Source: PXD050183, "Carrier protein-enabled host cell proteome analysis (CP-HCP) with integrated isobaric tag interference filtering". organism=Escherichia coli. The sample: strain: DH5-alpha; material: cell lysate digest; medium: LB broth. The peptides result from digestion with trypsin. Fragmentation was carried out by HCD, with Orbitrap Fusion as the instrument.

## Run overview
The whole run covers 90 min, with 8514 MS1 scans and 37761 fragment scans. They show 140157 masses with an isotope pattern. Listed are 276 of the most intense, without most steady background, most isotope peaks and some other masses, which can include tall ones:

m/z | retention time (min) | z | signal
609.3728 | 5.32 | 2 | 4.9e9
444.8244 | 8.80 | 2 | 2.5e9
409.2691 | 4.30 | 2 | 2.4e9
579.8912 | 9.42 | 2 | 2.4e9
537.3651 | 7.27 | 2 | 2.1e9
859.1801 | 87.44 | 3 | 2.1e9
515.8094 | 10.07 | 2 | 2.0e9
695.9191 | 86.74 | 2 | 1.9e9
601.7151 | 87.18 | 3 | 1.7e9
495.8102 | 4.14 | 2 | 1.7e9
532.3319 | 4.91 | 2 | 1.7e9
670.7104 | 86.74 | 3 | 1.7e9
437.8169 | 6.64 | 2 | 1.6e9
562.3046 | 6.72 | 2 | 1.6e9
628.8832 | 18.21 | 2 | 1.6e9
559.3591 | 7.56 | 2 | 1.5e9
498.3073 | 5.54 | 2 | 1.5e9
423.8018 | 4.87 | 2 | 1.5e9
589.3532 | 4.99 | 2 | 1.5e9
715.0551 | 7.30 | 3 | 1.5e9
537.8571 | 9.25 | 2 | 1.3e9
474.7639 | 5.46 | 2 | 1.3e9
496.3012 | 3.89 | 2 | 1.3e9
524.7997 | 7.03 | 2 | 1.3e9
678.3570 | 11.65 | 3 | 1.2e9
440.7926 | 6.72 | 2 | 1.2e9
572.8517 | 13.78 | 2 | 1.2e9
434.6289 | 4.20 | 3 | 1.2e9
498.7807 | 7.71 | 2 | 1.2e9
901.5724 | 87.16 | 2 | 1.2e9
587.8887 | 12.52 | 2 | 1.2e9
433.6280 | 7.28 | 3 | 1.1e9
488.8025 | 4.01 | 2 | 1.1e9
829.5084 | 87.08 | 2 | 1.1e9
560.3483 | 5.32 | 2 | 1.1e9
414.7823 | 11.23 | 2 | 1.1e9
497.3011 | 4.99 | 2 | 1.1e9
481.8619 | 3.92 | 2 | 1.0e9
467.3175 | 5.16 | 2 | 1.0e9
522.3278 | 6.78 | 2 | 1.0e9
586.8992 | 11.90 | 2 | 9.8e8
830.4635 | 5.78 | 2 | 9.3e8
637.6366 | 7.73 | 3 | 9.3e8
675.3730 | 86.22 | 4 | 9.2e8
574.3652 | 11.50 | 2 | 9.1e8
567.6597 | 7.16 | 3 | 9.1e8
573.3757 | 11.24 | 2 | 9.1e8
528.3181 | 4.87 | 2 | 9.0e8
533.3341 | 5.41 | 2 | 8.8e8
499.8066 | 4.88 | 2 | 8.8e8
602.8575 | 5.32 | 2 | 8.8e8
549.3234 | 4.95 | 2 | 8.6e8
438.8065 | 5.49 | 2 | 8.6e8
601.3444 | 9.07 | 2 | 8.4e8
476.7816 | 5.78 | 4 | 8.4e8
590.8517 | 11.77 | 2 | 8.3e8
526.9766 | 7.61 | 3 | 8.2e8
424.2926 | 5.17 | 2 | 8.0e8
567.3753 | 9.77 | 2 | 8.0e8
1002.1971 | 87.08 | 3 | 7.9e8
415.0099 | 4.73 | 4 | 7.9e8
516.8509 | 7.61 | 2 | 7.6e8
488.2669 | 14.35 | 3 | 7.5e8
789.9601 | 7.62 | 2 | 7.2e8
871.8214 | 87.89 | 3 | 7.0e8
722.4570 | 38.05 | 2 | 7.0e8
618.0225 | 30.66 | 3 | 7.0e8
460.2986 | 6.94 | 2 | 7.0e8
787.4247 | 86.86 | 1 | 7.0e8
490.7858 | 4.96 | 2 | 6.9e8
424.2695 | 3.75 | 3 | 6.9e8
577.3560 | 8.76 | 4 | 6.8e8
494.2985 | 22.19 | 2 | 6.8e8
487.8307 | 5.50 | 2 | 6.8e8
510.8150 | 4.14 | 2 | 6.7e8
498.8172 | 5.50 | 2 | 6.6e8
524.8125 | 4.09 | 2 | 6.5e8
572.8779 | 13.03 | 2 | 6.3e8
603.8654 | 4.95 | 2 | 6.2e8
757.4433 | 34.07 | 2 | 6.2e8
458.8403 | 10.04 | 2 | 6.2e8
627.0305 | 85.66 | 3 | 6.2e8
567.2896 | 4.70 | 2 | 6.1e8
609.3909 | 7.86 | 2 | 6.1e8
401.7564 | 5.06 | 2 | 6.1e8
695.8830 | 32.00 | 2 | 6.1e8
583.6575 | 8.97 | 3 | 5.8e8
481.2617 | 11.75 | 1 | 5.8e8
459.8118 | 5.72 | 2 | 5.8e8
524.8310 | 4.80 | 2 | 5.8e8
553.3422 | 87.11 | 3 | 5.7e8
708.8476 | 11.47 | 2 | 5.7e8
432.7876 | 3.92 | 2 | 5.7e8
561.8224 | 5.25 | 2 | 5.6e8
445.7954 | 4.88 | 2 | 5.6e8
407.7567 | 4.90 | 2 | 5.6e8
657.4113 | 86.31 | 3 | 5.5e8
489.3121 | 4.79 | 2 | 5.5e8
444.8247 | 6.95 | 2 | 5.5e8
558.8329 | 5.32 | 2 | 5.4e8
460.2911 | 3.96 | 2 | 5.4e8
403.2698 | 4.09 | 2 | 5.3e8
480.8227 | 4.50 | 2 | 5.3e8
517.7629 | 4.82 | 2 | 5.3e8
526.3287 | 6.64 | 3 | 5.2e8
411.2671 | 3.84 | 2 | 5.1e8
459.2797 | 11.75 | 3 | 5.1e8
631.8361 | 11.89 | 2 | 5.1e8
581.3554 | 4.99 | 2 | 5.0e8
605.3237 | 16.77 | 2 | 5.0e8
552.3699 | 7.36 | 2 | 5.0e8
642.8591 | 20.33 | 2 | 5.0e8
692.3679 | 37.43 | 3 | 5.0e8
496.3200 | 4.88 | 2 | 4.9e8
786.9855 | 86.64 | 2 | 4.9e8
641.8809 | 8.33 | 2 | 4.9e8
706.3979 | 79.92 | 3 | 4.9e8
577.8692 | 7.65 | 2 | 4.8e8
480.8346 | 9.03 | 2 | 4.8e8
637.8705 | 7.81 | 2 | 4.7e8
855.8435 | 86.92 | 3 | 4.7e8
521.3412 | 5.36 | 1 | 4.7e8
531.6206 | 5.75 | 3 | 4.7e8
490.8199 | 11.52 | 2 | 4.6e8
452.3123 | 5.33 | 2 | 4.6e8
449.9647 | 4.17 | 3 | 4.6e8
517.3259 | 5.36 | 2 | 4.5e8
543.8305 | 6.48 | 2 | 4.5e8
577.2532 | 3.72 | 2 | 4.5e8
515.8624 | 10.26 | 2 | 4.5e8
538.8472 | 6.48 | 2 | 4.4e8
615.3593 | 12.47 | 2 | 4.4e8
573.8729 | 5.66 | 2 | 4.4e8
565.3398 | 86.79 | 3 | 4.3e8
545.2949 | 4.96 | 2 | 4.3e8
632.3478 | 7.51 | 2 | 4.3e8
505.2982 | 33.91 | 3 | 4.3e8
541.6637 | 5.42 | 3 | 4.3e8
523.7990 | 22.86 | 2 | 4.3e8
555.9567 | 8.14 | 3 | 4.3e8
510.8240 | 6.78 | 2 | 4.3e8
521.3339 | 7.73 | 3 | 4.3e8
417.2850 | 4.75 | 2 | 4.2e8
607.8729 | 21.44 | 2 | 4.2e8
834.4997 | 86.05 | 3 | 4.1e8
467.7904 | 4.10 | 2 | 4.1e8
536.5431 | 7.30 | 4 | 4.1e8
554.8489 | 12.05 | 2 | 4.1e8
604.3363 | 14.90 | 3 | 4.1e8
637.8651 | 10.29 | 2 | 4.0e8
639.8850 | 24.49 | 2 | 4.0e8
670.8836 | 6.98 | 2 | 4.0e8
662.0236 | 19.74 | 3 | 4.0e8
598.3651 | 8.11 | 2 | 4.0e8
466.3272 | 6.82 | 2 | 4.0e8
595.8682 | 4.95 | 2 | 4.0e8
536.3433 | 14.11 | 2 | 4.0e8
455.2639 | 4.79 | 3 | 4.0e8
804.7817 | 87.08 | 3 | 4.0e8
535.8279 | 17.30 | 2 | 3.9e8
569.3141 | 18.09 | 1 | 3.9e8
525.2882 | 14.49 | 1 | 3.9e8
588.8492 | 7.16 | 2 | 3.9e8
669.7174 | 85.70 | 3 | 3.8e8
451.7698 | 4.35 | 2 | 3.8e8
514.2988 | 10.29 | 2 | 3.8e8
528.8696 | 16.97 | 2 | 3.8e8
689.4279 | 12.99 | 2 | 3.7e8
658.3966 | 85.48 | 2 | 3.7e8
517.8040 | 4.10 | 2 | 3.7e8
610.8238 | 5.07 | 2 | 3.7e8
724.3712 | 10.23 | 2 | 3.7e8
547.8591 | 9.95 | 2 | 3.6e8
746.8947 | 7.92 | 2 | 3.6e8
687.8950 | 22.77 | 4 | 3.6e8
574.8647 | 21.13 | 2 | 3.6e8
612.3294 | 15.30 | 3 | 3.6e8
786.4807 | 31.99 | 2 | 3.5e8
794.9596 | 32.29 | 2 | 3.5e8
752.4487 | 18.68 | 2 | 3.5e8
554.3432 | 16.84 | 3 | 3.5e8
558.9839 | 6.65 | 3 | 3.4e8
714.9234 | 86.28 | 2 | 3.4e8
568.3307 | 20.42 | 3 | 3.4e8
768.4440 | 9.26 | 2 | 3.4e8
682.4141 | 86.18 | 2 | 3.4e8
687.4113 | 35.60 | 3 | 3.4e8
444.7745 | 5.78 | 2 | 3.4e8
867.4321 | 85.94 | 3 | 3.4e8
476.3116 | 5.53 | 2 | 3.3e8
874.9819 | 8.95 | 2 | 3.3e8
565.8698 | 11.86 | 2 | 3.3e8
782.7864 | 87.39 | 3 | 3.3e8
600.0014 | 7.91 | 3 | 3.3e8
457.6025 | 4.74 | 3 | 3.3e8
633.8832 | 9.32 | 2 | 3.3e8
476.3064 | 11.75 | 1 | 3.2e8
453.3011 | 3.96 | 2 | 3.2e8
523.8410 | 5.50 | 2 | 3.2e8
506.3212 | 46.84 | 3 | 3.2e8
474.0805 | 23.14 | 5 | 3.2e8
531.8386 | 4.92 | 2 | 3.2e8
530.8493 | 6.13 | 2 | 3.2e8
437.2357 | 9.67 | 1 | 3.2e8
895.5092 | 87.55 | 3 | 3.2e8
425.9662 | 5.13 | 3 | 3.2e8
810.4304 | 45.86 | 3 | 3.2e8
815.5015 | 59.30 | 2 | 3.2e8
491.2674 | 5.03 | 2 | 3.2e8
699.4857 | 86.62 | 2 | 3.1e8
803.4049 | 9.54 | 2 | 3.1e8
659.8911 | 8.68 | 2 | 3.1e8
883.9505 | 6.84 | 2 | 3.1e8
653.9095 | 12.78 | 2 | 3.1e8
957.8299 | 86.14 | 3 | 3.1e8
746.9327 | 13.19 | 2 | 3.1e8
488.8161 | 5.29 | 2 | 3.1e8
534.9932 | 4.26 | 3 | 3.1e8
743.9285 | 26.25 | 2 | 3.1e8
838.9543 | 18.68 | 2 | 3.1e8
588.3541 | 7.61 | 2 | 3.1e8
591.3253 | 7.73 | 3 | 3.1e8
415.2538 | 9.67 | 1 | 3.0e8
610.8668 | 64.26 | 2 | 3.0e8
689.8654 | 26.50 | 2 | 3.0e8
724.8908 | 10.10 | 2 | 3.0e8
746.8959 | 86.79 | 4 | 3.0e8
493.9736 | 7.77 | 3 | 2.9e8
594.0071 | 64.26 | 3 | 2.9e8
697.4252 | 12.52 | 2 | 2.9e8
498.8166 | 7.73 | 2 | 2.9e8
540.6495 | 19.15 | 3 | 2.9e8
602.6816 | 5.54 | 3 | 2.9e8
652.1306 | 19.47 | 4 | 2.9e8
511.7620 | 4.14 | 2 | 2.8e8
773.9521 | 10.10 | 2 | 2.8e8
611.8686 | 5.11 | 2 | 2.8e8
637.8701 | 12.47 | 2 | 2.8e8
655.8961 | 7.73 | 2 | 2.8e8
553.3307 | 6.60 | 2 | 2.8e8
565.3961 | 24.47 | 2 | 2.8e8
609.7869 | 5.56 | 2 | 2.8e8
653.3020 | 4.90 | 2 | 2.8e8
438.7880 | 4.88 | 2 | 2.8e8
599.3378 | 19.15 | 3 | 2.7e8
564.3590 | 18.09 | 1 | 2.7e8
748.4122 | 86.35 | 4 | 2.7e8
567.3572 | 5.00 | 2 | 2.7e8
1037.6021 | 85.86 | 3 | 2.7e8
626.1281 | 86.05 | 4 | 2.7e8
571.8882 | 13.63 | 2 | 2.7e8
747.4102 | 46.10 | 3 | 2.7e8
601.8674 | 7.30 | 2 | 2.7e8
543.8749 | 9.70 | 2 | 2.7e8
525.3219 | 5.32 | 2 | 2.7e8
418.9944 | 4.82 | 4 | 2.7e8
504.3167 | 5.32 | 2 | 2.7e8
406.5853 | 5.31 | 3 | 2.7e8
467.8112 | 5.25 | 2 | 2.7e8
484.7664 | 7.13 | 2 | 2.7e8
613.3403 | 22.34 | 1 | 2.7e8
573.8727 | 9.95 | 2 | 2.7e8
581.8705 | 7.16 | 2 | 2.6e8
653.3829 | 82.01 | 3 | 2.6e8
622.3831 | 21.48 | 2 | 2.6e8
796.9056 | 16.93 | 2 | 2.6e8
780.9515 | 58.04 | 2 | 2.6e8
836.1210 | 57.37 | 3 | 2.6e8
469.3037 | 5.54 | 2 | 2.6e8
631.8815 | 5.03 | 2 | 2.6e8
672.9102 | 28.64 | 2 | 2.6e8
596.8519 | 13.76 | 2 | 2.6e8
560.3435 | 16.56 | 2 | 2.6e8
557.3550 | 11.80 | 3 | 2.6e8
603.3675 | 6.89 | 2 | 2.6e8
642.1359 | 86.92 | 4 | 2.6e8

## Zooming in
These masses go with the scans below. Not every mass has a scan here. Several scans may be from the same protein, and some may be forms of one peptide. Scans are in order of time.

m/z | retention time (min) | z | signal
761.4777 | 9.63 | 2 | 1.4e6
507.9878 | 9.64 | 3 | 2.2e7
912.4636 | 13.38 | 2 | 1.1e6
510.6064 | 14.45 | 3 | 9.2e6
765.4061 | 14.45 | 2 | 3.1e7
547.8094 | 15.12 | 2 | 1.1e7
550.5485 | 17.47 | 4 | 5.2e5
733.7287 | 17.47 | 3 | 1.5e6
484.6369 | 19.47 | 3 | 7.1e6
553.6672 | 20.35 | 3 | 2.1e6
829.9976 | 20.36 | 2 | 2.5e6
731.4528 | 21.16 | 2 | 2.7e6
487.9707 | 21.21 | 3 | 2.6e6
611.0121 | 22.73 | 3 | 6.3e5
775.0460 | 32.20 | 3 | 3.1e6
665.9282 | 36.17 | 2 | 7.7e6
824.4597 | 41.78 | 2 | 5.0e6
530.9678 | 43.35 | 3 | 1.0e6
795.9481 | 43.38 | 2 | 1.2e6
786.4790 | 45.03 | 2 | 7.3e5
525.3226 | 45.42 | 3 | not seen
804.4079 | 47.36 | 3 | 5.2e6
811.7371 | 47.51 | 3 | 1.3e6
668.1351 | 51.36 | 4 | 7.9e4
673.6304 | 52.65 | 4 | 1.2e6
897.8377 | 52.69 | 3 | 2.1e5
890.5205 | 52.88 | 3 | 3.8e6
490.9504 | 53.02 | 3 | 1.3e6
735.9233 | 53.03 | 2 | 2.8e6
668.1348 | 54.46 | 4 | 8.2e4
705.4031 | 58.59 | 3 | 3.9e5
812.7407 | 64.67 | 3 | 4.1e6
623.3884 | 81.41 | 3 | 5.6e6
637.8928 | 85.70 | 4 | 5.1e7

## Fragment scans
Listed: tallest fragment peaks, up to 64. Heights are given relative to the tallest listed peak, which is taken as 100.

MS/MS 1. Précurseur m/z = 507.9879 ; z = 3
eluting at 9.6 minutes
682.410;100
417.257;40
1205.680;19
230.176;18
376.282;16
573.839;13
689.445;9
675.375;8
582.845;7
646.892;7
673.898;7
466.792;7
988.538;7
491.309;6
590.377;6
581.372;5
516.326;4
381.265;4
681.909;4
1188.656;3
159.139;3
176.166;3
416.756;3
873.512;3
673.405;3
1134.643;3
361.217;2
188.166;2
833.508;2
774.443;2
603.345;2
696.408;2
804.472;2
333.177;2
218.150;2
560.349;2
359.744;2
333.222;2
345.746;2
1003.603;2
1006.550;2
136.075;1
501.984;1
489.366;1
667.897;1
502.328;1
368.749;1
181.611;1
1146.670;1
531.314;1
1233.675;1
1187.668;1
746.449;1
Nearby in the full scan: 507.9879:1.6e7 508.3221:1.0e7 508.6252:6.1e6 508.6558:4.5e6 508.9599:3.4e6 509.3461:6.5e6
Matched peaks:
- 333.222: a_1
- 359.744: b_2 2+
- 361.217: b_1
- 376.282: y_1
- 417.257: b_3 2+
- 466.792: b_4 2+
- 491.309: y_2
- 501.984: precursor-H2O 3+
- 516.326: b_5 2+
- 573.839: b_6 2+
- 581.372: y_6 2+
- 590.377: y_3
- 689.445: y_4
- 804.472: y_5
- 833.508: b_3
- 1146.670: b_6
Proposed sequence: (+229.16)-MK(+229.16)DVVDK(+229.16) (confidence 0.99)
From: UPF0381 protein YiiS (yiiS, P32162)

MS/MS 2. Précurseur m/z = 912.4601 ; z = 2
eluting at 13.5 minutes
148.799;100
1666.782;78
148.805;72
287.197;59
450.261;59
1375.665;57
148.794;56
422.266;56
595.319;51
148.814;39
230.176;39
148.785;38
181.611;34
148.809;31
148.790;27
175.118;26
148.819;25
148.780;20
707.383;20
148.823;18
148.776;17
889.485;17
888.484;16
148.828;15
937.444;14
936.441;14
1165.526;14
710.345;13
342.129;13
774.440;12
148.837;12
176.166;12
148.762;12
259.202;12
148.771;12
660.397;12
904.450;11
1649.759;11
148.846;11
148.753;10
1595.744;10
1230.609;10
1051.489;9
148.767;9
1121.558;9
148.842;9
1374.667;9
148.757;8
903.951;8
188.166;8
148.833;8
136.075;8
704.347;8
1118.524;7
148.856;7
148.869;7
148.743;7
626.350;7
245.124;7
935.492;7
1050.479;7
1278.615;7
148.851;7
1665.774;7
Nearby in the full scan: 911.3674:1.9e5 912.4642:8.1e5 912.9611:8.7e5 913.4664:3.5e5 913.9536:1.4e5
Matched peaks:
- 136.075: immonium Y
- 175.118: y_1
- 245.124: y_2-NH3
- 342.129: int(PED)
- 422.266: a_2
- 450.261: b_2
- 595.319: y_5
- 660.397: b_4
- 710.345: y_6
- 774.440: b_5
- 888.484: b_6
- 889.485: b_6 iso1
- 903.951: precursor-NH3 2+
- 904.450: precursor-NH3 2+ iso1
- 936.441: y_8
- 937.444: y_8 iso1
- 1050.479: y_9
- 1374.667: y_12
Proposed sequence: (+229.16)-GYPINNPEDVAYSR (confidence 0.99)
From: Periplasmic murein peptide-binding protein MppA (mppA, P77348)

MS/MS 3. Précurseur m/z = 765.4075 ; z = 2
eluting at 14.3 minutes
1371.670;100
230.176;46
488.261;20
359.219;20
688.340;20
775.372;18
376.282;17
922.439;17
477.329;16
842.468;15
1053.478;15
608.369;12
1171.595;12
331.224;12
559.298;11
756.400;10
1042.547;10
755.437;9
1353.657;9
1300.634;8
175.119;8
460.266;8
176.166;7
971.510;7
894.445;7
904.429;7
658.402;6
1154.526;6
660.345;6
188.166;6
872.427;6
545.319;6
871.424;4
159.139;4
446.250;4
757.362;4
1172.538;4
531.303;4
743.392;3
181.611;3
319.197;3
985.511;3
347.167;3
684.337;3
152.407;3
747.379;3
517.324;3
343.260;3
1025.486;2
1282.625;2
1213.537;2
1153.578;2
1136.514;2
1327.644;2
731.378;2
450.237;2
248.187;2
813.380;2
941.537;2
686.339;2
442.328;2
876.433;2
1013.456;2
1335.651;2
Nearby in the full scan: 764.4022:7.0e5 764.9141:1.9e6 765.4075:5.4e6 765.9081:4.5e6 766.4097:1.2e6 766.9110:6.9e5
Matched peaks:
- 331.224: a_1
- 359.219: b_1
- 376.282: y_1
- 460.266: a_2
- 477.329: y_2
- 488.261: b_2
- 531.303: a_3
- 559.298: b_3
- 608.369: y_3
- 660.345: a_4
- 688.340: b_4
- 747.379: a_5
- 755.437: y_4
- 756.400: precursor-H2O 2+
- 757.362: b_5-H2O
- 775.372: b_5
- 842.468: y_5
- 894.445: a_6
- 904.429: b_6-H2O
- 922.439: b_6
- 971.510: y_6
- 1025.486: a_7
- 1042.547: y_7
- 1053.478: b_7
- 1136.514: b_8-H2O
- 1153.578: y_8-H2O
- 1154.526: b_8
- 1171.595: y_8
Proposed sequence: (+229.16)-EEAESFMTK(+229.16) (confidence 0.99)
From: UPF0381 protein YiiS (yiiS, P32162)

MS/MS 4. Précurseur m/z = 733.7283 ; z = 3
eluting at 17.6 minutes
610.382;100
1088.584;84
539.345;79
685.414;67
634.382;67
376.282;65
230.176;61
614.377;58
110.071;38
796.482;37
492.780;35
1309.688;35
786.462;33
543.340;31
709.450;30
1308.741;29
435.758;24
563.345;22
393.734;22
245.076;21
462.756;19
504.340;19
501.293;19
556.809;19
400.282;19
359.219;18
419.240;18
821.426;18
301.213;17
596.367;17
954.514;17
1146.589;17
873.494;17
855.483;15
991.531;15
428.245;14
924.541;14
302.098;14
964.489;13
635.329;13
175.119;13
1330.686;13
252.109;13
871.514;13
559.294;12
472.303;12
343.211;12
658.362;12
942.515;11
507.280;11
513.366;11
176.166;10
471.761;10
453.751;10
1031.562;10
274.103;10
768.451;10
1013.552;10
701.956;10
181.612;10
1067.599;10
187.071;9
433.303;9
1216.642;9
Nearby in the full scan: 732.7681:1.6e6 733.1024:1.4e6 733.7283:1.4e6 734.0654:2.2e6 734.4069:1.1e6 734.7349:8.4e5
Matched peaks:
- 187.071: int(AD)
- 245.076: int(DE)
- 274.103: int(SAD)
- 359.219: b_1
- 376.282: y_1
- 472.303: b_2
- 539.345: y_2
- 543.340: b_3
- 596.367: b_4-H2O
- 610.382: y_3
- 614.377: b_4
- 685.414: b_5
- 709.450: y_4
- 768.451: b_6-H2O
- 786.462: b_6
- 796.482: y_5
- 855.483: b_7-H2O
- 873.494: b_7
- 924.541: y_7
- 942.515: b_8-H2O
- 1013.552: b_9-H2O
- 1031.562: b_9
- 1146.589: b_10
Proposed sequence: (+229.16)-ELAAATSSADEGASVAYK(+229.16) (confidence 0.99)
From: UPF0381 protein YiiS (yiiS, P32162)

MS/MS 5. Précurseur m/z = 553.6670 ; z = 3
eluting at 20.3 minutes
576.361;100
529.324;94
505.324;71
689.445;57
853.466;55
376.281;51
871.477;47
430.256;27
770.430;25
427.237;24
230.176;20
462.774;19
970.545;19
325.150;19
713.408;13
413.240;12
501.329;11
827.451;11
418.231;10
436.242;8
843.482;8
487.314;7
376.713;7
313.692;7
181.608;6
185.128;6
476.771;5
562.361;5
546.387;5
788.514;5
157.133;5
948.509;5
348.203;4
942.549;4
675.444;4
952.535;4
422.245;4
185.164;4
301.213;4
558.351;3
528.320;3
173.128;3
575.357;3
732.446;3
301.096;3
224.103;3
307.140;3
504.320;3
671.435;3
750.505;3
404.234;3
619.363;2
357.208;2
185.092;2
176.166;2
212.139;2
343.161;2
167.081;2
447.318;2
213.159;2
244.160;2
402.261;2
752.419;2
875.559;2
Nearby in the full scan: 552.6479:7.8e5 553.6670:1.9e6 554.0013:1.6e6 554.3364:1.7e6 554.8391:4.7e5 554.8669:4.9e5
Matched peaks:
- 157.133: int(LA-CO)
- 167.081: int(PS-H2O)
- 185.092: int(PS)
- 185.128: int(LA)
- 244.160: y_2-H2O 2+
- 301.213: b_1
- 376.281: y_1
- 402.261: a_2
- 430.256: b_2
- 487.314: y_2-H2O
- 501.329: a_3
- 505.324: y_2
- 529.324: b_3
- 558.351: y_3-H2O
- 576.361: y_3
- 671.435: y_4-H2O
- 689.445: y_4
- 713.408: b_5
- 752.419: b_6-H2O
- 770.430: b_6
- 788.514: y_5
- 843.482: a_7
- 853.466: b_7-H2O
- 871.477: b_7
- 942.549: a_8
- 952.535: b_8-H2O
- 970.545: b_8
Proposed sequence: (+229.16)-AEVPSGTVLAEK(+229.16) (confidence 0.99)
From: Periplasmic murein peptide-binding protein MppA (mppA, P77348)

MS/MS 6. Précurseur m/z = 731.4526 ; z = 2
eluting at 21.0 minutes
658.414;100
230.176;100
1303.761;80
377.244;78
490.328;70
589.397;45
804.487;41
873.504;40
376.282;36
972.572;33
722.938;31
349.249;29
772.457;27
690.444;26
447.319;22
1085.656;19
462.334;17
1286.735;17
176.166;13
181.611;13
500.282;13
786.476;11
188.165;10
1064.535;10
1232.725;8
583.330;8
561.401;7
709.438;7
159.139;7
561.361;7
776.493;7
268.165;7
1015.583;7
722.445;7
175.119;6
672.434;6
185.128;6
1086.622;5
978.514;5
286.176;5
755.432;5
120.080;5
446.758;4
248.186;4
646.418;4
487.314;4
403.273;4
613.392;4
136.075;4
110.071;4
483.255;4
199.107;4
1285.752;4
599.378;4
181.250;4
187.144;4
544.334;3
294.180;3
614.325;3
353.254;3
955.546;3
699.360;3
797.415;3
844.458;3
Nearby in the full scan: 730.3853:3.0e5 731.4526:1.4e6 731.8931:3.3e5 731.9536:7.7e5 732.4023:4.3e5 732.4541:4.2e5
Matched peaks:
- 120.080: immonium F
- 349.249: a_1
- 376.282: y_1
- 377.244: b_1
- 447.319: y_2
- 462.334: a_2
- 490.328: b_2
- 544.334: y_3-NH3
- 561.361: y_3
- 561.401: a_3
- 589.397: b_3
- 658.414: y_4
- 672.434: b_4-H2O
- 690.444: b_4
- 722.445: precursor-H2O 2+
- 722.938: precursor-NH3 2+
- 755.432: y_5-NH3
- 772.457: y_5
- 776.493: a_5
- 786.476: b_5-H2O
- 804.487: b_5
- 873.504: y_6
- 955.546: y_7-NH3
- 972.572: y_7
- 1015.583: b_7
- 1085.656: y_8
- 1086.622: b_8
Proposed sequence: (+229.16)-FIVTNPNAK(+229.16) (confidence 0.99)
From: Iron-sulfur cluster insertion protein ErpA (erpA, P0ACC5)

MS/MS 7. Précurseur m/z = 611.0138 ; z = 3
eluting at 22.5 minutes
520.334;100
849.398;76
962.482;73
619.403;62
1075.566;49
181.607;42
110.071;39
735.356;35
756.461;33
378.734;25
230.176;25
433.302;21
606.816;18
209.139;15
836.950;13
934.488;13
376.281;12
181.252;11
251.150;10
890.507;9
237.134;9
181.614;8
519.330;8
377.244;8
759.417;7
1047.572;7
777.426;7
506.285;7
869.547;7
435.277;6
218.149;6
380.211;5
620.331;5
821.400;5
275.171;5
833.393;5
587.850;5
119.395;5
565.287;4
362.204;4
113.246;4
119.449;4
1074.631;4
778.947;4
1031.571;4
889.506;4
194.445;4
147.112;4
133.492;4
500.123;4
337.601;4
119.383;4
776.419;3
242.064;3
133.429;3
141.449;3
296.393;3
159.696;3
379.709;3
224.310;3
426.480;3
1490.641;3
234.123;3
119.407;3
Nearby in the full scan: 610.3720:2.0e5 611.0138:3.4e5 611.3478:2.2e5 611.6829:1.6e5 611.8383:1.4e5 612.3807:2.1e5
Matched peaks:
- 110.071: immonium H
- 251.150: int(IH)
- 376.281: y_1
- 377.244: b_1
- 378.734: y_5 2+
- 433.302: y_2
- 435.277: y_6 2+
- 506.285: b_2
- 520.334: y_3
- 606.816: b_8 2+
- 619.403: y_4
- 620.331: b_3
- 735.356: b_4
- 756.461: y_5
- 821.400: a_5
- 849.398: b_5
- 869.547: y_6
- 934.488: a_6
- 962.482: b_6
- 1047.572: a_7
- 1075.566: b_7
Proposed sequence: (+229.16)-FENDNIIHVSGK(+229.16) (confidence 0.99)
From: Ribosome-binding ATPase YchF (ychF, P0ABU3)

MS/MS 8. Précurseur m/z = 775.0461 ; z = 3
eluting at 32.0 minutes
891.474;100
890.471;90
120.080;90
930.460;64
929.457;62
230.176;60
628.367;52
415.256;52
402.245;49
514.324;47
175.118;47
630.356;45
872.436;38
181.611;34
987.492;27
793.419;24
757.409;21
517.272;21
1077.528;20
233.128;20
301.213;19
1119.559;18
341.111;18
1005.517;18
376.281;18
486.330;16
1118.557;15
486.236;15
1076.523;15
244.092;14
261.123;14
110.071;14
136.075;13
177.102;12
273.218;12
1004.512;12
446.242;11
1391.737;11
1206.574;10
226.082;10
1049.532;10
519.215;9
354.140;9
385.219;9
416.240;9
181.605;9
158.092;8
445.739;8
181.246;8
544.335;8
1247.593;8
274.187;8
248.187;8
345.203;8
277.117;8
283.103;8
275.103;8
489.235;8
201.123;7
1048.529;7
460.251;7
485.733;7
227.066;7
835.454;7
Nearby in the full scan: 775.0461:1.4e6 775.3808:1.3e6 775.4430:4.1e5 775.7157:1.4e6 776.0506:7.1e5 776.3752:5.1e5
Matched peaks:
- 120.080: immonium F
- 136.075: immonium Y
- 158.092: y_1-NH3
- 175.118: y_1
- 226.082: int(NE-H2O)
- 233.128: int(PY-CO)
- 244.092: int(NE)
- 261.123: int(PY)
- 274.187: y_2
- 277.117: int(FE)
- 385.219: y_3-NH3
- 402.245: y_3
- 415.256: b_2
- 445.739: y_7 2+
- 486.330: a_3
- 489.235: int(PYLD)
- 514.324: b_3
- 517.272: y_4
- 628.367: b_4
- 630.356: y_5
- 757.409: b_5
- 793.419: y_6
- 872.436: b_6
- 890.471: y_7
- 891.474: y_7 iso1
- 929.457: b_7
- 930.460: b_7 iso1
- 987.492: y_8-NH3
- 1004.512: y_8
- 1048.529: a_8
- 1049.532: a_8 iso1
- 1076.523: b_8
- 1118.557: y_9
- 1119.559: y_9 iso1
- 1247.593: y_10
Proposed sequence: (+229.16)-ANVNEDGFENNPYLDQVR (confidence 0.99)
From: Ribosome-binding ATPase YchF (ychF, P0ABU3)

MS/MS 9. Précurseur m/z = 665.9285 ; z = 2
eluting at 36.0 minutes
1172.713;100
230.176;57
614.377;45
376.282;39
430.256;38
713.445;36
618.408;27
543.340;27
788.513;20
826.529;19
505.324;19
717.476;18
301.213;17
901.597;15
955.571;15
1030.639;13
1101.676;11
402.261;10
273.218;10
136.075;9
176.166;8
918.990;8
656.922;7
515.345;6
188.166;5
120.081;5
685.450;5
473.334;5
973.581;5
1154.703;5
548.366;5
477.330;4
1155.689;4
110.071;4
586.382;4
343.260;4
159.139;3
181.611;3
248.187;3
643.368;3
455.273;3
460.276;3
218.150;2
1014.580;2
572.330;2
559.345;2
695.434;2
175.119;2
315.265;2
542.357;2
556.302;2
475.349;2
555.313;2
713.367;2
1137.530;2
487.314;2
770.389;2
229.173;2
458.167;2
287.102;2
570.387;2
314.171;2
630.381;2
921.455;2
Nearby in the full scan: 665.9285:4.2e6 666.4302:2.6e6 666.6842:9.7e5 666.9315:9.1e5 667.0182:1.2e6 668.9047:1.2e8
Matched peaks:
- 273.218: a_1
- 301.213: b_1
- 376.282: y_1
- 402.261: a_2
- 430.256: b_2
- 487.314: y_2-H2O
- 505.324: y_2
- 515.345: a_3
- 543.340: b_3
- 586.382: a_4
- 614.377: b_4
- 618.408: y_3
- 656.922: precursor-H2O 2+
- 685.450: a_5
- 695.434: b_5-H2O
- 713.445: b_5
- 717.476: y_4
- 788.513: y_5
- 826.529: b_6
- 901.597: y_6
- 955.571: b_7
- 1030.639: y_7
Proposed sequence: (+229.16)-AELAVLEK(+229.16) (confidence 0.99)
From: Ribosome-binding ATPase YchF (ychF, P0ABU3)

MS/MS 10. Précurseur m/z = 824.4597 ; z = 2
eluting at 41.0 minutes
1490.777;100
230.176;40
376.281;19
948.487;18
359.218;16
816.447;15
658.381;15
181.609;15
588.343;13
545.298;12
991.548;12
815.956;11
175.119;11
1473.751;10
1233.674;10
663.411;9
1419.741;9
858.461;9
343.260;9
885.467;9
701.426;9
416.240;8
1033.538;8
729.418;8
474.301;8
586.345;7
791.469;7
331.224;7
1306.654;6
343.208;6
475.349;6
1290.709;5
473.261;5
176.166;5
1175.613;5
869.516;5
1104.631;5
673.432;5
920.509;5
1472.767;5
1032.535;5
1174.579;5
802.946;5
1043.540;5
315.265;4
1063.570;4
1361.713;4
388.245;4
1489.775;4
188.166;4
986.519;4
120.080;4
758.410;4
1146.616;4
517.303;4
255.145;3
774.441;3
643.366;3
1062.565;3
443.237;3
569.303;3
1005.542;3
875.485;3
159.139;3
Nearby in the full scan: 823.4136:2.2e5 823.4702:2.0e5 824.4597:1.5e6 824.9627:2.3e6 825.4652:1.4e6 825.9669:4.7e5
Matched peaks:
- 120.080: immonium F
- 175.119: y_1
- 388.245: a_2
- 416.240: b_2
- 473.261: b_3
- 586.345: b_4
- 643.366: b_5
- 815.956: precursor-NH3 2+
- 885.467: b_7
- 1005.542: y_8
- 1032.535: b_8
- 1062.565: y_9
- 1063.570: y_9 iso1
- 1361.713: y_12
Proposed sequence: (+229.16)-GEGLGNQFLTNIR (confidence 0.90)
From: Ribosome-binding ATPase YchF (ychF, P0ABU3)
Apparently also in the isolation window: (+229.16)-EWLAEQGMVK(+229.16), charge 2, m/z 824.97; its peaks: y_2 475.349, b_2 545.298, b_3 658.381, y_4 663.411, b_4 729.418, y_5 791.469, b_5 858.461, y_6 920.509, b_6 986.519, y_7 991.548, b_7 1043.540, y_8 1104.631, b_8 1174.579, y_9 1290.709

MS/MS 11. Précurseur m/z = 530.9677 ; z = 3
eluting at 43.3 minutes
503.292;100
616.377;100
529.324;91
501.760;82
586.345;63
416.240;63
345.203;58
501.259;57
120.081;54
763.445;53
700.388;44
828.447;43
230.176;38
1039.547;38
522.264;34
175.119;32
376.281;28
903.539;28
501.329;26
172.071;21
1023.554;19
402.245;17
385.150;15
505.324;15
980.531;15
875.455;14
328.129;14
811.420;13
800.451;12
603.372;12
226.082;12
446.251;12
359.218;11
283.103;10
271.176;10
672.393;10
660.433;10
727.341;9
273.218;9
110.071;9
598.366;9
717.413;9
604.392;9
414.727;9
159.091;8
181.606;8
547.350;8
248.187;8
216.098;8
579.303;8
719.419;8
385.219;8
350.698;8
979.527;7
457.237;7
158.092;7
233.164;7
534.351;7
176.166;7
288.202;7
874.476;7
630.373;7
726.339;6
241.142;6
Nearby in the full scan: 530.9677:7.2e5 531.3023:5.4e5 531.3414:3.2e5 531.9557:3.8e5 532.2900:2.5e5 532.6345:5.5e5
Relative to scan 10, this peptide measures about 57.02 Da lighter. The peaks in common include scan 10's y_1. Moved by the same mass: scan 10's b_2 to 359.218 (b_1 here), b_3 to 416.240 (b_2 here), b_4 to 529.324 (b_3 here), b_5 to 586.345 (b_4 here), b_7 to 828.447 (b_6 here).
Matched peaks:
- 120.081: immonium F
- 158.092: y_1-NH3
- 172.071: int(GN)
- 175.119: y_1
- 216.098: int(TN)
- 271.176: y_2-NH3
- 288.202: y_2
- 359.218: b_1
- 385.219: y_3-NH3
- 402.245: y_3
- 416.240: b_2
- 446.251: y_7 2+
- 501.329: a_3
- 503.292: y_4
- 529.324: b_3
- 586.345: b_4
- 598.366: y_5-H2O
- 616.377: y_5
- 700.388: b_5
- 763.445: y_6
- 811.420: b_6-NH3
- 828.447: b_6
- 874.476: y_7-NH3
Proposed sequence: (+229.16)-EGLGNQFLTNIR (confidence 0.99)
From: Ribosome-binding ATPase YchF (ychF, P0ABU3)

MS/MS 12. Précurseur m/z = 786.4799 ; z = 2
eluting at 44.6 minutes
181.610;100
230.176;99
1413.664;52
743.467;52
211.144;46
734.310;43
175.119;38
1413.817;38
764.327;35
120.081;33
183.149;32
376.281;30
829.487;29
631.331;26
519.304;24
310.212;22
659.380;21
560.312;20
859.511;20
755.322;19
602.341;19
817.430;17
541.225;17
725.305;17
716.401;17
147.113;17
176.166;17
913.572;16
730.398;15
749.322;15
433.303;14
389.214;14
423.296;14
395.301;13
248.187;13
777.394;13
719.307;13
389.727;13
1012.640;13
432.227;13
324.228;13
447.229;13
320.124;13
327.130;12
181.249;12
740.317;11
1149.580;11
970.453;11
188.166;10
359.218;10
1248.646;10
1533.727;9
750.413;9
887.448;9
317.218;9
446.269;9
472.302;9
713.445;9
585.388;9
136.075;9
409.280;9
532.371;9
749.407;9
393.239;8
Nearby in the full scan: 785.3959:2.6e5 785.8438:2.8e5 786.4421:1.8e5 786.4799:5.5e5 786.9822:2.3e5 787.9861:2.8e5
Matched peaks:
- 376.281: y_1
- 433.303: y_2
- 447.229: b_2
- 532.371: y_3
- 560.312: b_3
- 659.380: b_4
- 716.401: b_5
- 743.467: y_5
- 829.487: b_6
- 913.572: y_7
- 1012.640: y_8
Proposed sequence: (+229.16)-C(+57.02)GIVGLPNVGK(+229.16) (confidence 0.99)
From: Ribosome-binding ATPase YchF (ychF, P0ABU3)

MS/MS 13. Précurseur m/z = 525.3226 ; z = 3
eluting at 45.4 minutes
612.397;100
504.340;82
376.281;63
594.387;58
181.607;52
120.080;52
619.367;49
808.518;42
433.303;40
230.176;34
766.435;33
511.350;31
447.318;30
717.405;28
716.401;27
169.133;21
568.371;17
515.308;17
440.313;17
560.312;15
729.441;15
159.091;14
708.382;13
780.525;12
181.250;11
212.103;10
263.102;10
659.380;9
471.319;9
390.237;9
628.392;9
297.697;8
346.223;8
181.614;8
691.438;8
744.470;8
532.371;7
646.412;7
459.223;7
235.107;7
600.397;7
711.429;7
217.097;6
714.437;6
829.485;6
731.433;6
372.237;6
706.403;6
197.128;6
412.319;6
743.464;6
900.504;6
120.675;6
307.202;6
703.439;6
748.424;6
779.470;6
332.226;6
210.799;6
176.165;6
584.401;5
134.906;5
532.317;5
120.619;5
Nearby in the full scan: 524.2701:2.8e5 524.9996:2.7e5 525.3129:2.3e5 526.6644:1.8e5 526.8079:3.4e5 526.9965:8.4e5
Matched peaks:
- 372.237: y_5 2+
- 376.281: y_1
- 433.303: y_2
- 532.317: a_3
- 532.371: y_3
- 560.312: b_3
- 646.412: y_4
- 659.380: b_4
- 716.401: b_5
- 717.405: b_5 iso1
- 743.464: y_5
- 744.470: y_5 iso1
- 829.485: b_6
Proposed sequence: (+229.16)-C(+57.02)GIVGLPNVGK(+229.16) picked at isotope +2 (confidence 0.99)
From: Ribosome-binding ATPase YchF (ychF, P0ABU3)

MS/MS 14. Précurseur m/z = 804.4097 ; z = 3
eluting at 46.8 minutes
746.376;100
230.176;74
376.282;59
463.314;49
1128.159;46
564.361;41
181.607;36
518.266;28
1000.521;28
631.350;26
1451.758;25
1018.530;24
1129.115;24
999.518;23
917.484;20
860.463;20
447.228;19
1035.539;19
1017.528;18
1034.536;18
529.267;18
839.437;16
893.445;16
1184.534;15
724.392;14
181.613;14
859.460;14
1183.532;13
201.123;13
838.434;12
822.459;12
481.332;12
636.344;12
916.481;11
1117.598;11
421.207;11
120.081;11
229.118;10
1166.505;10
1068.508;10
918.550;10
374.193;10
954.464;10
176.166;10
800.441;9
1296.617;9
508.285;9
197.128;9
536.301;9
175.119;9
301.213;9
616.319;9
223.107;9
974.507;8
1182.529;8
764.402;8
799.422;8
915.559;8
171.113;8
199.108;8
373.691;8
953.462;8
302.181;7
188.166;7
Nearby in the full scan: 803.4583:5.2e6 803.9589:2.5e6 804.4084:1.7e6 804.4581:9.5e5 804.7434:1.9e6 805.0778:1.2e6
Matched peaks:
- 376.282: y_1
- 447.228: b_2
- 463.314: y_2
- 518.266: b_3
- 564.361: y_3
- 631.350: b_4
- 724.392: y_4
- 746.376: b_5
- 838.434: y_5
- 859.460: b_6
- 916.481: b_7
- 953.462: y_6
- 999.518: b_8-H2O
- 1000.521: b_8-H2O iso1
- 1017.528: b_8
- 1182.529: y_8
Proposed sequence: (+229.16)-GC(+57.02)AIDIGTVIDNDNC(+57.02)TSK(+229.16) (confidence 0.99)
From: UPF0381 protein YiiS (yiiS, P32162)

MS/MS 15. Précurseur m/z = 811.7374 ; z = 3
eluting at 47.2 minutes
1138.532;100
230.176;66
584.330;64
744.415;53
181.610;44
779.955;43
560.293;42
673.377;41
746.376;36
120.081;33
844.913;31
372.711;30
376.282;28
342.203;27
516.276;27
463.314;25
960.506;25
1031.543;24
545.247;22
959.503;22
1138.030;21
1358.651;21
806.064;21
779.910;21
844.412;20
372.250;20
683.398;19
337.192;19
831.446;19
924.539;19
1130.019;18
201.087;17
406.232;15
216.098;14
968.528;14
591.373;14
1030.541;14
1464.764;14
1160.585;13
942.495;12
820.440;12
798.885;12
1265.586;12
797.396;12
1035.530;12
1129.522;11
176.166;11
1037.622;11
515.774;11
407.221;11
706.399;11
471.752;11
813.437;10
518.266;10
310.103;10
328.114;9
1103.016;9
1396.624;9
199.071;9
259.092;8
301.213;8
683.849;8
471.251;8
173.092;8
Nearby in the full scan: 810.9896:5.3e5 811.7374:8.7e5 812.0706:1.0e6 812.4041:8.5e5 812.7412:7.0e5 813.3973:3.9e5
Matched peaks: nothing assigned
Proposed sequence: no peptide assigned

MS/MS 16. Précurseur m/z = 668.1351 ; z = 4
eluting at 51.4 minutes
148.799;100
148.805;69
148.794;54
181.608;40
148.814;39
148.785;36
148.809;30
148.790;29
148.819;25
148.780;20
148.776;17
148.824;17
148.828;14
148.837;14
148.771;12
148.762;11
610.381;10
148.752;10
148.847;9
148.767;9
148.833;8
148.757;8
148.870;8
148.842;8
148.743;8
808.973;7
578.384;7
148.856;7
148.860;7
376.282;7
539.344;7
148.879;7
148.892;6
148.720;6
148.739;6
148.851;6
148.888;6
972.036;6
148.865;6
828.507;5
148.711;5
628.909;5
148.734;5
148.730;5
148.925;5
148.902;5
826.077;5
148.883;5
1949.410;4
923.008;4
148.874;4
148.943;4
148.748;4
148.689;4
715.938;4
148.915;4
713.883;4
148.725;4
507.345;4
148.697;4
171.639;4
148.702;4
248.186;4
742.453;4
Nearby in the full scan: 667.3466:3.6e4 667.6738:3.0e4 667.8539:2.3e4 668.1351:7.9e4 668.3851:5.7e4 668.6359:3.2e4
Against scan 4, the neutral mass is about 470.35 Da heavier. Shared peaks include that scan's y_1, y_2 and y_3.
Matched peaks:
- 376.282: y_1
- 507.345: b_5 2+
- 539.344: y_2
- 578.384: b_7 2+
- 610.381: y_3
- 628.909: b_8 2+
- 715.938: b_10 2+
- 742.453: b_11-H2O 2+
- 808.973: b_12 2+
- 972.036: b_16-H2O 2+
Proposed sequence: (+229.16)-LK(+229.16)ELAAATSSADEGASVAYK(+229.16) (confidence 0.90)
From: UPF0381 protein YiiS (yiiS, P32162)

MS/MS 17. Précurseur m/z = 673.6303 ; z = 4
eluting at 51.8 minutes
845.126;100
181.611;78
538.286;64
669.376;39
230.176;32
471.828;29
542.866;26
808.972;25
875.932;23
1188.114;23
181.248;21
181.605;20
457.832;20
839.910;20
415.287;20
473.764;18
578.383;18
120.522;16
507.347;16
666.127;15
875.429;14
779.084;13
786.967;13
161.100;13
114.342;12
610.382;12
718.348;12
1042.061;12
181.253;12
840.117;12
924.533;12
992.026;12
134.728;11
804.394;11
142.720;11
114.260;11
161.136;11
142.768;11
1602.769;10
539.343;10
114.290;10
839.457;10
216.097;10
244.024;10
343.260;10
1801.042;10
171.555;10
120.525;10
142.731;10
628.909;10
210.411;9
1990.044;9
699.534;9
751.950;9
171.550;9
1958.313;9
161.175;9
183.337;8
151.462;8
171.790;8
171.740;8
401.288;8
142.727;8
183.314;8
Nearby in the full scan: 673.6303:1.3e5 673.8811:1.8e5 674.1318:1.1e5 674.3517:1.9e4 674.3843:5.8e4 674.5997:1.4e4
Relative to scan 16, this peptide measures about 21.98 Da heavier. The peaks in common include scan 16's b_5 2+, b_7 2+, b_8 2+, b_12 2+, y_2 and y_3.
Matched peaks:
- 216.097: int(GAS)
- 343.260: b_1
- 415.287: b_3 2+
- 471.828: b_4 2+
- 507.347: b_5 2+
- 538.286: y_8 2+
- 539.343: y_2
- 542.866: b_6 2+
- 578.383: b_7 2+
- 610.382: y_3
- 628.909: b_8 2+
- 669.376: precursor-NH3 4+
- 718.348: y_12 2+
- 804.394: y_14 2+
- 808.972: b_12 2+
- 839.910: y_15 2+
- 875.429: y_16 2+
- 875.932: y_16 2+ iso1
- 924.533: y_7
- 992.026: b_16 2+
Proposed sequence: (+229.16)-LK(+229.16)ELAAATSSADEGASVAYK(+229.16) + a sodium ion in place of a proton (+21.982 Da) (site open) (confidence 0.90)
From: UPF0381 protein YiiS (yiiS, P32162)

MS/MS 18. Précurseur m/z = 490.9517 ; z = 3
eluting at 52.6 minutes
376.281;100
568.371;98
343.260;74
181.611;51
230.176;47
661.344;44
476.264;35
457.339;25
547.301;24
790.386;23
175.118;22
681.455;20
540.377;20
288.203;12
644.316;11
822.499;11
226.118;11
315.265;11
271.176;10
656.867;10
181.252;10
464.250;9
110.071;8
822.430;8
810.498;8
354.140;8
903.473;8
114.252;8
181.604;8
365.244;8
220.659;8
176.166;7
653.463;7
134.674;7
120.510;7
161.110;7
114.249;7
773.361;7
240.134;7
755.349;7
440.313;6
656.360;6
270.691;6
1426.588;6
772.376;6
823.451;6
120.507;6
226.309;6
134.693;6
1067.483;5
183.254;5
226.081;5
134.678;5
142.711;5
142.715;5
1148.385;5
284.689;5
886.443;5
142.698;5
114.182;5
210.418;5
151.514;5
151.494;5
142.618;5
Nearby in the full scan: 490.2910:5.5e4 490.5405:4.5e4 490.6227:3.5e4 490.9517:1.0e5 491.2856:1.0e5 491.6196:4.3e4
Matched peaks:
- 175.118: y_1
- 226.118: int(PQ)
- 271.176: y_2-NH3
- 288.203: y_2
- 315.265: a_1
- 343.260: b_1
- 440.313: b_2
- 476.264: y_4
- 540.377: a_3
- 547.301: y_5
- 568.371: b_3
- 644.316: y_6-NH3
- 661.344: y_6
- 681.455: b_4
- 772.376: y_7-H2O
- 773.361: y_7-NH3
- 790.386: y_7
- 810.498: b_5
- 886.443: y_8-NH3
- 903.473: y_8
Proposed sequence: (+229.16)-LPQLENAGMLR (confidence 0.99)
From: Ribosome-binding ATPase YchF (ychF, P0ABU3)

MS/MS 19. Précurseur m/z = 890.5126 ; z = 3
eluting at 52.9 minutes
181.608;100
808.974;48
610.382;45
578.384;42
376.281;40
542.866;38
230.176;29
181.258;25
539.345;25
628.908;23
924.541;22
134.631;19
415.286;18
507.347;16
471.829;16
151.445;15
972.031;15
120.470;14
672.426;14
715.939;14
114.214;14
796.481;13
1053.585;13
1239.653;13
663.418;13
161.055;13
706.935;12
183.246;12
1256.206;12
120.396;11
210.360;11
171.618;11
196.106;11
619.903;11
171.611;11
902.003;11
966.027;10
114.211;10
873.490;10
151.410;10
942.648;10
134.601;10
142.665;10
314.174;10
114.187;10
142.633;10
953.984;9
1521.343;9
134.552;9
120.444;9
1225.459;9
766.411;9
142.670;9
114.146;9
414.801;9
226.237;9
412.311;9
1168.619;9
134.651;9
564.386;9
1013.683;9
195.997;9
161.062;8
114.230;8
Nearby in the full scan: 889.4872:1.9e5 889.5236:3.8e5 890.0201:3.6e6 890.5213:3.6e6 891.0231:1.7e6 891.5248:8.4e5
Same neutral mass as scan 16, at another charge, but 2 min later. Recurring here: that scan's b_5 2+, b_7 2+, b_8 2+, b_10 2+, b_12 2+, y_1, y_2 and y_3.
Matched peaks:
- 314.174: int(ELA)
- 376.281: y_1
- 415.286: b_3 2+
- 471.829: b_4 2+
- 507.347: b_5 2+
- 539.345: y_2
- 542.866: b_6 2+
- 578.384: b_7 2+
- 610.382: y_3
- 619.903: b_8-H2O 2+
- 628.908: b_8 2+
- 663.418: b_9-H2O 2+
- 672.426: b_9 2+
- 706.935: b_10-H2O 2+
- 715.939: b_10 2+
- 796.481: y_5
- 808.974: b_12 2+
- 873.490: b_13 2+
- 902.003: b_14 2+
- 924.541: y_7
- 942.648: b_4
- 972.031: b_16-H2O 2+
- 1013.683: b_5
- 1053.585: y_8
- 1168.619: y_9
- 1239.653: y_10
Proposed sequence: (+229.16)-LK(+229.16)ELAAATSSADEGASVAYK(+229.16) (confidence 0.99)
From: UPF0381 protein YiiS (yiiS, P32162)

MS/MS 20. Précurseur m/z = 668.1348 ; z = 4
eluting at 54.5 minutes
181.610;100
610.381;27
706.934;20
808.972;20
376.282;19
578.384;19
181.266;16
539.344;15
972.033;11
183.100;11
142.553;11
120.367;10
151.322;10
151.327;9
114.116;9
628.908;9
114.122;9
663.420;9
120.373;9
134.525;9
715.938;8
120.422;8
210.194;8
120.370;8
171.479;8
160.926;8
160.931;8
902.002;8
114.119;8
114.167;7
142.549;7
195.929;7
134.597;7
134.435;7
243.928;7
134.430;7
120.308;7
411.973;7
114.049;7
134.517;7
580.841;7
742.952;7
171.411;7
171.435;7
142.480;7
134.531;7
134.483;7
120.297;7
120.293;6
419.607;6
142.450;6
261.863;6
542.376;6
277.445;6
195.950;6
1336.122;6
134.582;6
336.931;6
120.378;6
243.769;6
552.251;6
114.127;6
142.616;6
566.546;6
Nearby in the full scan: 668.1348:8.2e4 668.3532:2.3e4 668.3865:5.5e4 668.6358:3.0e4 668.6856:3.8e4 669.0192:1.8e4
Same precursor as scan 16, but 3 min later. Shared peaks include scan 16's b_7 2+, b_8 2+, b_10 2+, b_12 2+, y_1, y_2 and y_3.
Matched peaks:
- 376.282: y_1
- 539.344: y_2
- 578.384: b_7 2+
- 610.381: y_3
- 628.908: b_8 2+
- 663.420: b_9-H2O 2+
- 706.934: b_10-H2O 2+
- 715.938: b_10 2+
- 742.952: b_11-NH3 2+
- 808.972: b_12 2+
- 902.002: b_14 2+
- 972.033: b_16-H2O 2+
Proposed sequence: (+229.16)-LK(+229.16)ELAAATSSADEGASVAYK(+229.16) (confidence 0.90)
From: UPF0381 protein YiiS (yiiS, P32162)

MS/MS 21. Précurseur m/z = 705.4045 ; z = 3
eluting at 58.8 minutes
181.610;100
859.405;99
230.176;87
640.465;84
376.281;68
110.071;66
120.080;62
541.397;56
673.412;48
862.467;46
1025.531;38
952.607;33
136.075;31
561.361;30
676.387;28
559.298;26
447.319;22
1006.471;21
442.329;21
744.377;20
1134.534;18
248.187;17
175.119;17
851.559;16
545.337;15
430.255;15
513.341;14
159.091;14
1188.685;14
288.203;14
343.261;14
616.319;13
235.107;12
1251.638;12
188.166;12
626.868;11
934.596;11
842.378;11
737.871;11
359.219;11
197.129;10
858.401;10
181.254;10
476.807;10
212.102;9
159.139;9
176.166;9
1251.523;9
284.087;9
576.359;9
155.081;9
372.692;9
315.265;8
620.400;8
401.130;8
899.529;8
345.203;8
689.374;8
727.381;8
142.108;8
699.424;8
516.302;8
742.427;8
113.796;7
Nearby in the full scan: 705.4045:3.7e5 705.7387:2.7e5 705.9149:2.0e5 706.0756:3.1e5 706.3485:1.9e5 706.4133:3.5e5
Matched peaks:
- 110.071: immonium H
- 136.075: immonium Y
- 159.091: immonium W
- 197.129: int(VP)
- 212.102: int(PN)
- 315.265: a_1
- 343.261: b_1
- 376.281: y_1
- 442.329: b_2
- 447.319: y_2
- 541.397: b_3
- 545.337: b_8 2+
- 561.361: y_3
- 626.868: b_9 2+
- 640.465: b_4
- 676.387: y_4
- 737.871: y_10 2+
- 851.559: b_6
- 862.467: y_5
- 934.596: b_7-H2O
- 952.607: b_7
- 1025.531: y_6
Proposed sequence: (+229.16)-LVVVPNTHYWDNAK(+229.16) (confidence 0.99)
From: Periplasmic murein peptide-binding protein MppA (mppA, P77348)

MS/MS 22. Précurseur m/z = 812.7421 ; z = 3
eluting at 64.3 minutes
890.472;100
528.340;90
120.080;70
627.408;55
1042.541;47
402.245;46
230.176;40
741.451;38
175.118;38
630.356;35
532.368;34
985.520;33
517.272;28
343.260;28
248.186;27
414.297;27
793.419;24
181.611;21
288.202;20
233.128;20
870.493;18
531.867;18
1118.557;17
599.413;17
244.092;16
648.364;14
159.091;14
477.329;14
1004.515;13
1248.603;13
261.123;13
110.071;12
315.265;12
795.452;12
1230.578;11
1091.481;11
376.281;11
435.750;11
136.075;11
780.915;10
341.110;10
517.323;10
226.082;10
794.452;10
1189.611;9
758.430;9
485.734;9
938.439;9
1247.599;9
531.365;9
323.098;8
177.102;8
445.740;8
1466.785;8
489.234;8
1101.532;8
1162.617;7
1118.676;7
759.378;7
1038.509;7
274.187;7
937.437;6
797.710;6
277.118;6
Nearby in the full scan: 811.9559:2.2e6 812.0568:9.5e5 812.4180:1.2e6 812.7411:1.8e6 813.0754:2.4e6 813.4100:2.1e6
Against scan 8, this peptide measures about 113.09 Da heavier. The peaks in common include scan 8's y_4, y_5, y_6, y_7, y_7 2+, y_8, y_9 and y_10. Shifted by that mass: that scan's b_2 to 528.340 (b_3 here), b_3 to 627.408 (b_4 here), b_4 to 741.451 (b_5 here), b_5 to 870.493 (b_6 here), b_6 to 985.520 (b_7 here).
Matched peaks:
- 120.080: immonium F
- 136.075: immonium Y
- 175.118: y_1
- 226.082: int(NE-H2O)
- 233.128: int(PY-CO)
- 244.092: int(NE)
- 261.123: int(PY)
- 274.187: y_2
- 277.118: int(FE)
- 402.245: y_3
- 414.297: b_2
- 445.740: y_7 2+
- 489.234: int(PYLD)
- 517.272: y_4
- 528.340: b_3
- 627.408: b_4
- 630.356: y_5
- 741.451: b_5
- 793.419: y_6
- 870.493: b_6
- 890.472: y_7
- 985.520: b_7
- 1004.515: y_8
- 1042.541: b_8
- 1101.532: y_9-NH3
- 1118.557: y_9
- 1189.611: b_9
- 1230.578: y_10-NH3
- 1247.599: y_10
- 1248.603: y_10 iso1
Proposed sequence: (+229.16)-IANVNEDGFENNPYLDQVR (confidence 0.99)
From: Ribosome-binding ATPase YchF (ychF, P0ABU3)

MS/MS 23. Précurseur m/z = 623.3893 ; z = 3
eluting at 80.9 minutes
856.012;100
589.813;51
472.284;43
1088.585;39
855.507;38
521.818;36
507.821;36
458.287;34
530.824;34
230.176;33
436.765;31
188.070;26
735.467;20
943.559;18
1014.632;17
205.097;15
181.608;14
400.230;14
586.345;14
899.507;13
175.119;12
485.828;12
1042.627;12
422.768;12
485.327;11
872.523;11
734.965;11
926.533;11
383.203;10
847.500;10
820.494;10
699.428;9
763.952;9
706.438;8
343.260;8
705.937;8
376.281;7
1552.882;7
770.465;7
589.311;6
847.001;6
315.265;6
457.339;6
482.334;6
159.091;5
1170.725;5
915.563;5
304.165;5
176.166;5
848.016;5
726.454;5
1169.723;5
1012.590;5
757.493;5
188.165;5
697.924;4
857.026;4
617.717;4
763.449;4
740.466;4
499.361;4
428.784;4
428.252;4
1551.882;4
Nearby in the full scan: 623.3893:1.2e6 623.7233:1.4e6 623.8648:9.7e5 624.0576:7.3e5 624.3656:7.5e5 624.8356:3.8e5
Matched peaks:
- 175.119: y_1
- 315.265: a_1
- 343.260: b_1
- 383.203: y_3-NH3
- 400.230: y_3
- 428.784: y_5 2+
- 458.287: b_2
- 485.327: y_6 2+
- 485.828: y_6 2+ iso1
- 586.345: b_3
- 617.717: precursor-NH3 3+
- 699.428: b_4
- 705.937: y_10 2+
- 706.438: y_10 2+ iso1
- 726.454: b_9-NH3 2+
- 734.965: b_9 2+
- 740.466: y_4-NH3
- 757.493: y_4
- 763.449: y_11 2+
- 770.465: b_5
- 899.507: b_6
- 1012.590: b_7
- 1169.723: y_8
- 1170.725: y_8 iso1
Proposed sequence: (+229.16)-LDQLAEIVK(+229.16)PQR (confidence 0.99)
From: Ribosome-binding ATPase YchF (ychF, P0ABU3)

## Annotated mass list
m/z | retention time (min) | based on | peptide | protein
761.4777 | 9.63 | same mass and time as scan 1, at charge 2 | (+229.16)-MK(+229.16)DVVDK(+229.16) | yiiS
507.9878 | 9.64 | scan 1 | (+229.16)-MK(+229.16)DVVDK(+229.16) | yiiS
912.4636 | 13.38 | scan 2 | (+229.16)-GYPINNPEDVAYSR | mppA
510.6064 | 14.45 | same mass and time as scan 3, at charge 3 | (+229.16)-EEAESFMTK(+229.16) | yiiS
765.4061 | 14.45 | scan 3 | (+229.16)-EEAESFMTK(+229.16) | yiiS
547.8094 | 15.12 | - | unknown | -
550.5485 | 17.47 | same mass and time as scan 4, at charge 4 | (+229.16)-ELAAATSSADEGASVAYK(+229.16) | yiiS
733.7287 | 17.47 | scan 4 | (+229.16)-ELAAATSSADEGASVAYK(+229.16) | yiiS
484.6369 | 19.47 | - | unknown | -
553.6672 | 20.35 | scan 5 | (+229.16)-AEVPSGTVLAEK(+229.16) | mppA
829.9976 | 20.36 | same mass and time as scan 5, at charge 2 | (+229.16)-AEVPSGTVLAEK(+229.16) | mppA
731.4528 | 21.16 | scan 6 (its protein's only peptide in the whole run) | (+229.16)-FIVTNPNAK(+229.16) | erpA (rests on one peptide)
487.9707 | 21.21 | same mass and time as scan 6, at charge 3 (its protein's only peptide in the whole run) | (+229.16)-FIVTNPNAK(+229.16) | erpA (rests on one peptide)
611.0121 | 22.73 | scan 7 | (+229.16)-FENDNIIHVSGK(+229.16) | ychF
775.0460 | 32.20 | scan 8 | (+229.16)-ANVNEDGFENNPYLDQVR | ychF
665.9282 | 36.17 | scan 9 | (+229.16)-AELAVLEK(+229.16) | ychF
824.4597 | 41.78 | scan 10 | (+229.16)-GEGLGNQFLTNIR | ychF
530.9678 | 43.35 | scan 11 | (+229.16)-EGLGNQFLTNIR | ychF
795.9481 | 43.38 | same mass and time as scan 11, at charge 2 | (+229.16)-EGLGNQFLTNIR | ychF
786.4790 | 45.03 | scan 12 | (+229.16)-C(+57.02)GIVGLPNVGK(+229.16) | ychF
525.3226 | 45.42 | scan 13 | (+229.16)-C(+57.02)GIVGLPNVGK(+229.16) picked at isotope +2 | ychF
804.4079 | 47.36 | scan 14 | (+229.16)-GC(+57.02)AIDIGTVIDNDNC(+57.02)TSK(+229.16) | yiiS
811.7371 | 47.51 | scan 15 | unknown | -
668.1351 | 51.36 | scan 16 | (+229.16)-LK(+229.16)ELAAATSSADEGASVAYK(+229.16) | yiiS
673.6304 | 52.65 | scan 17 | (+229.16)-LK(+229.16)ELAAATSSADEGASVAYK(+229.16) + a sodium ion in place of a proton (+21.982 Da) (site open) | yiiS
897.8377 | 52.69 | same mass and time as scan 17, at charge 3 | (+229.16)-LK(+229.16)ELAAATSSADEGASVAYK(+229.16) and a sodium ion in place of a proton (+21.982 Da), position not fixed by the fragments | yiiS
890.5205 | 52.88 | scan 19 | (+229.16)-LK(+229.16)ELAAATSSADEGASVAYK(+229.16) | yiiS
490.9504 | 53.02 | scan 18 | (+229.16)-LPQLENAGMLR | ychF
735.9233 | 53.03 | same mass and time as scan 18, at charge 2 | (+229.16)-LPQLENAGMLR | ychF
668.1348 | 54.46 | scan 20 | (+229.16)-LK(+229.16)ELAAATSSADEGASVAYK(+229.16) | yiiS
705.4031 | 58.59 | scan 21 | (+229.16)-LVVVPNTHYWDNAK(+229.16) | mppA
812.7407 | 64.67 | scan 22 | (+229.16)-IANVNEDGFENNPYLDQVR | ychF
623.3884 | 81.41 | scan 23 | (+229.16)-LDQLAEIVK(+229.16)PQR | ychF
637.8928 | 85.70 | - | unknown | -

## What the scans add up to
- Scans 1, 3, 4, 14, 16, 17, 19 and 20: 5 peptides of UPF0381 protein YiiS (yiiS, P32162). These scans cover residues 1-7, 12-29 and 38-66 of its 99 residues.
- Scans 2, 5 and 21: 3 peptides of Periplasmic murein peptide-binding protein MppA (mppA, P77348). These scans cover residues 23-34, 223-236 and 517-530 of its 537 residues.
- Scans 7, 8, 9, 10, 11, 12, 13, 18, 22 and 23: 9 peptides of Ribosome-binding ATPase YchF (ychF, P0ABU3). These scans cover residues 5-15, 51-62, 83-95, 107-118, 160-167, 169-179 and 205-223 of its 363 residues.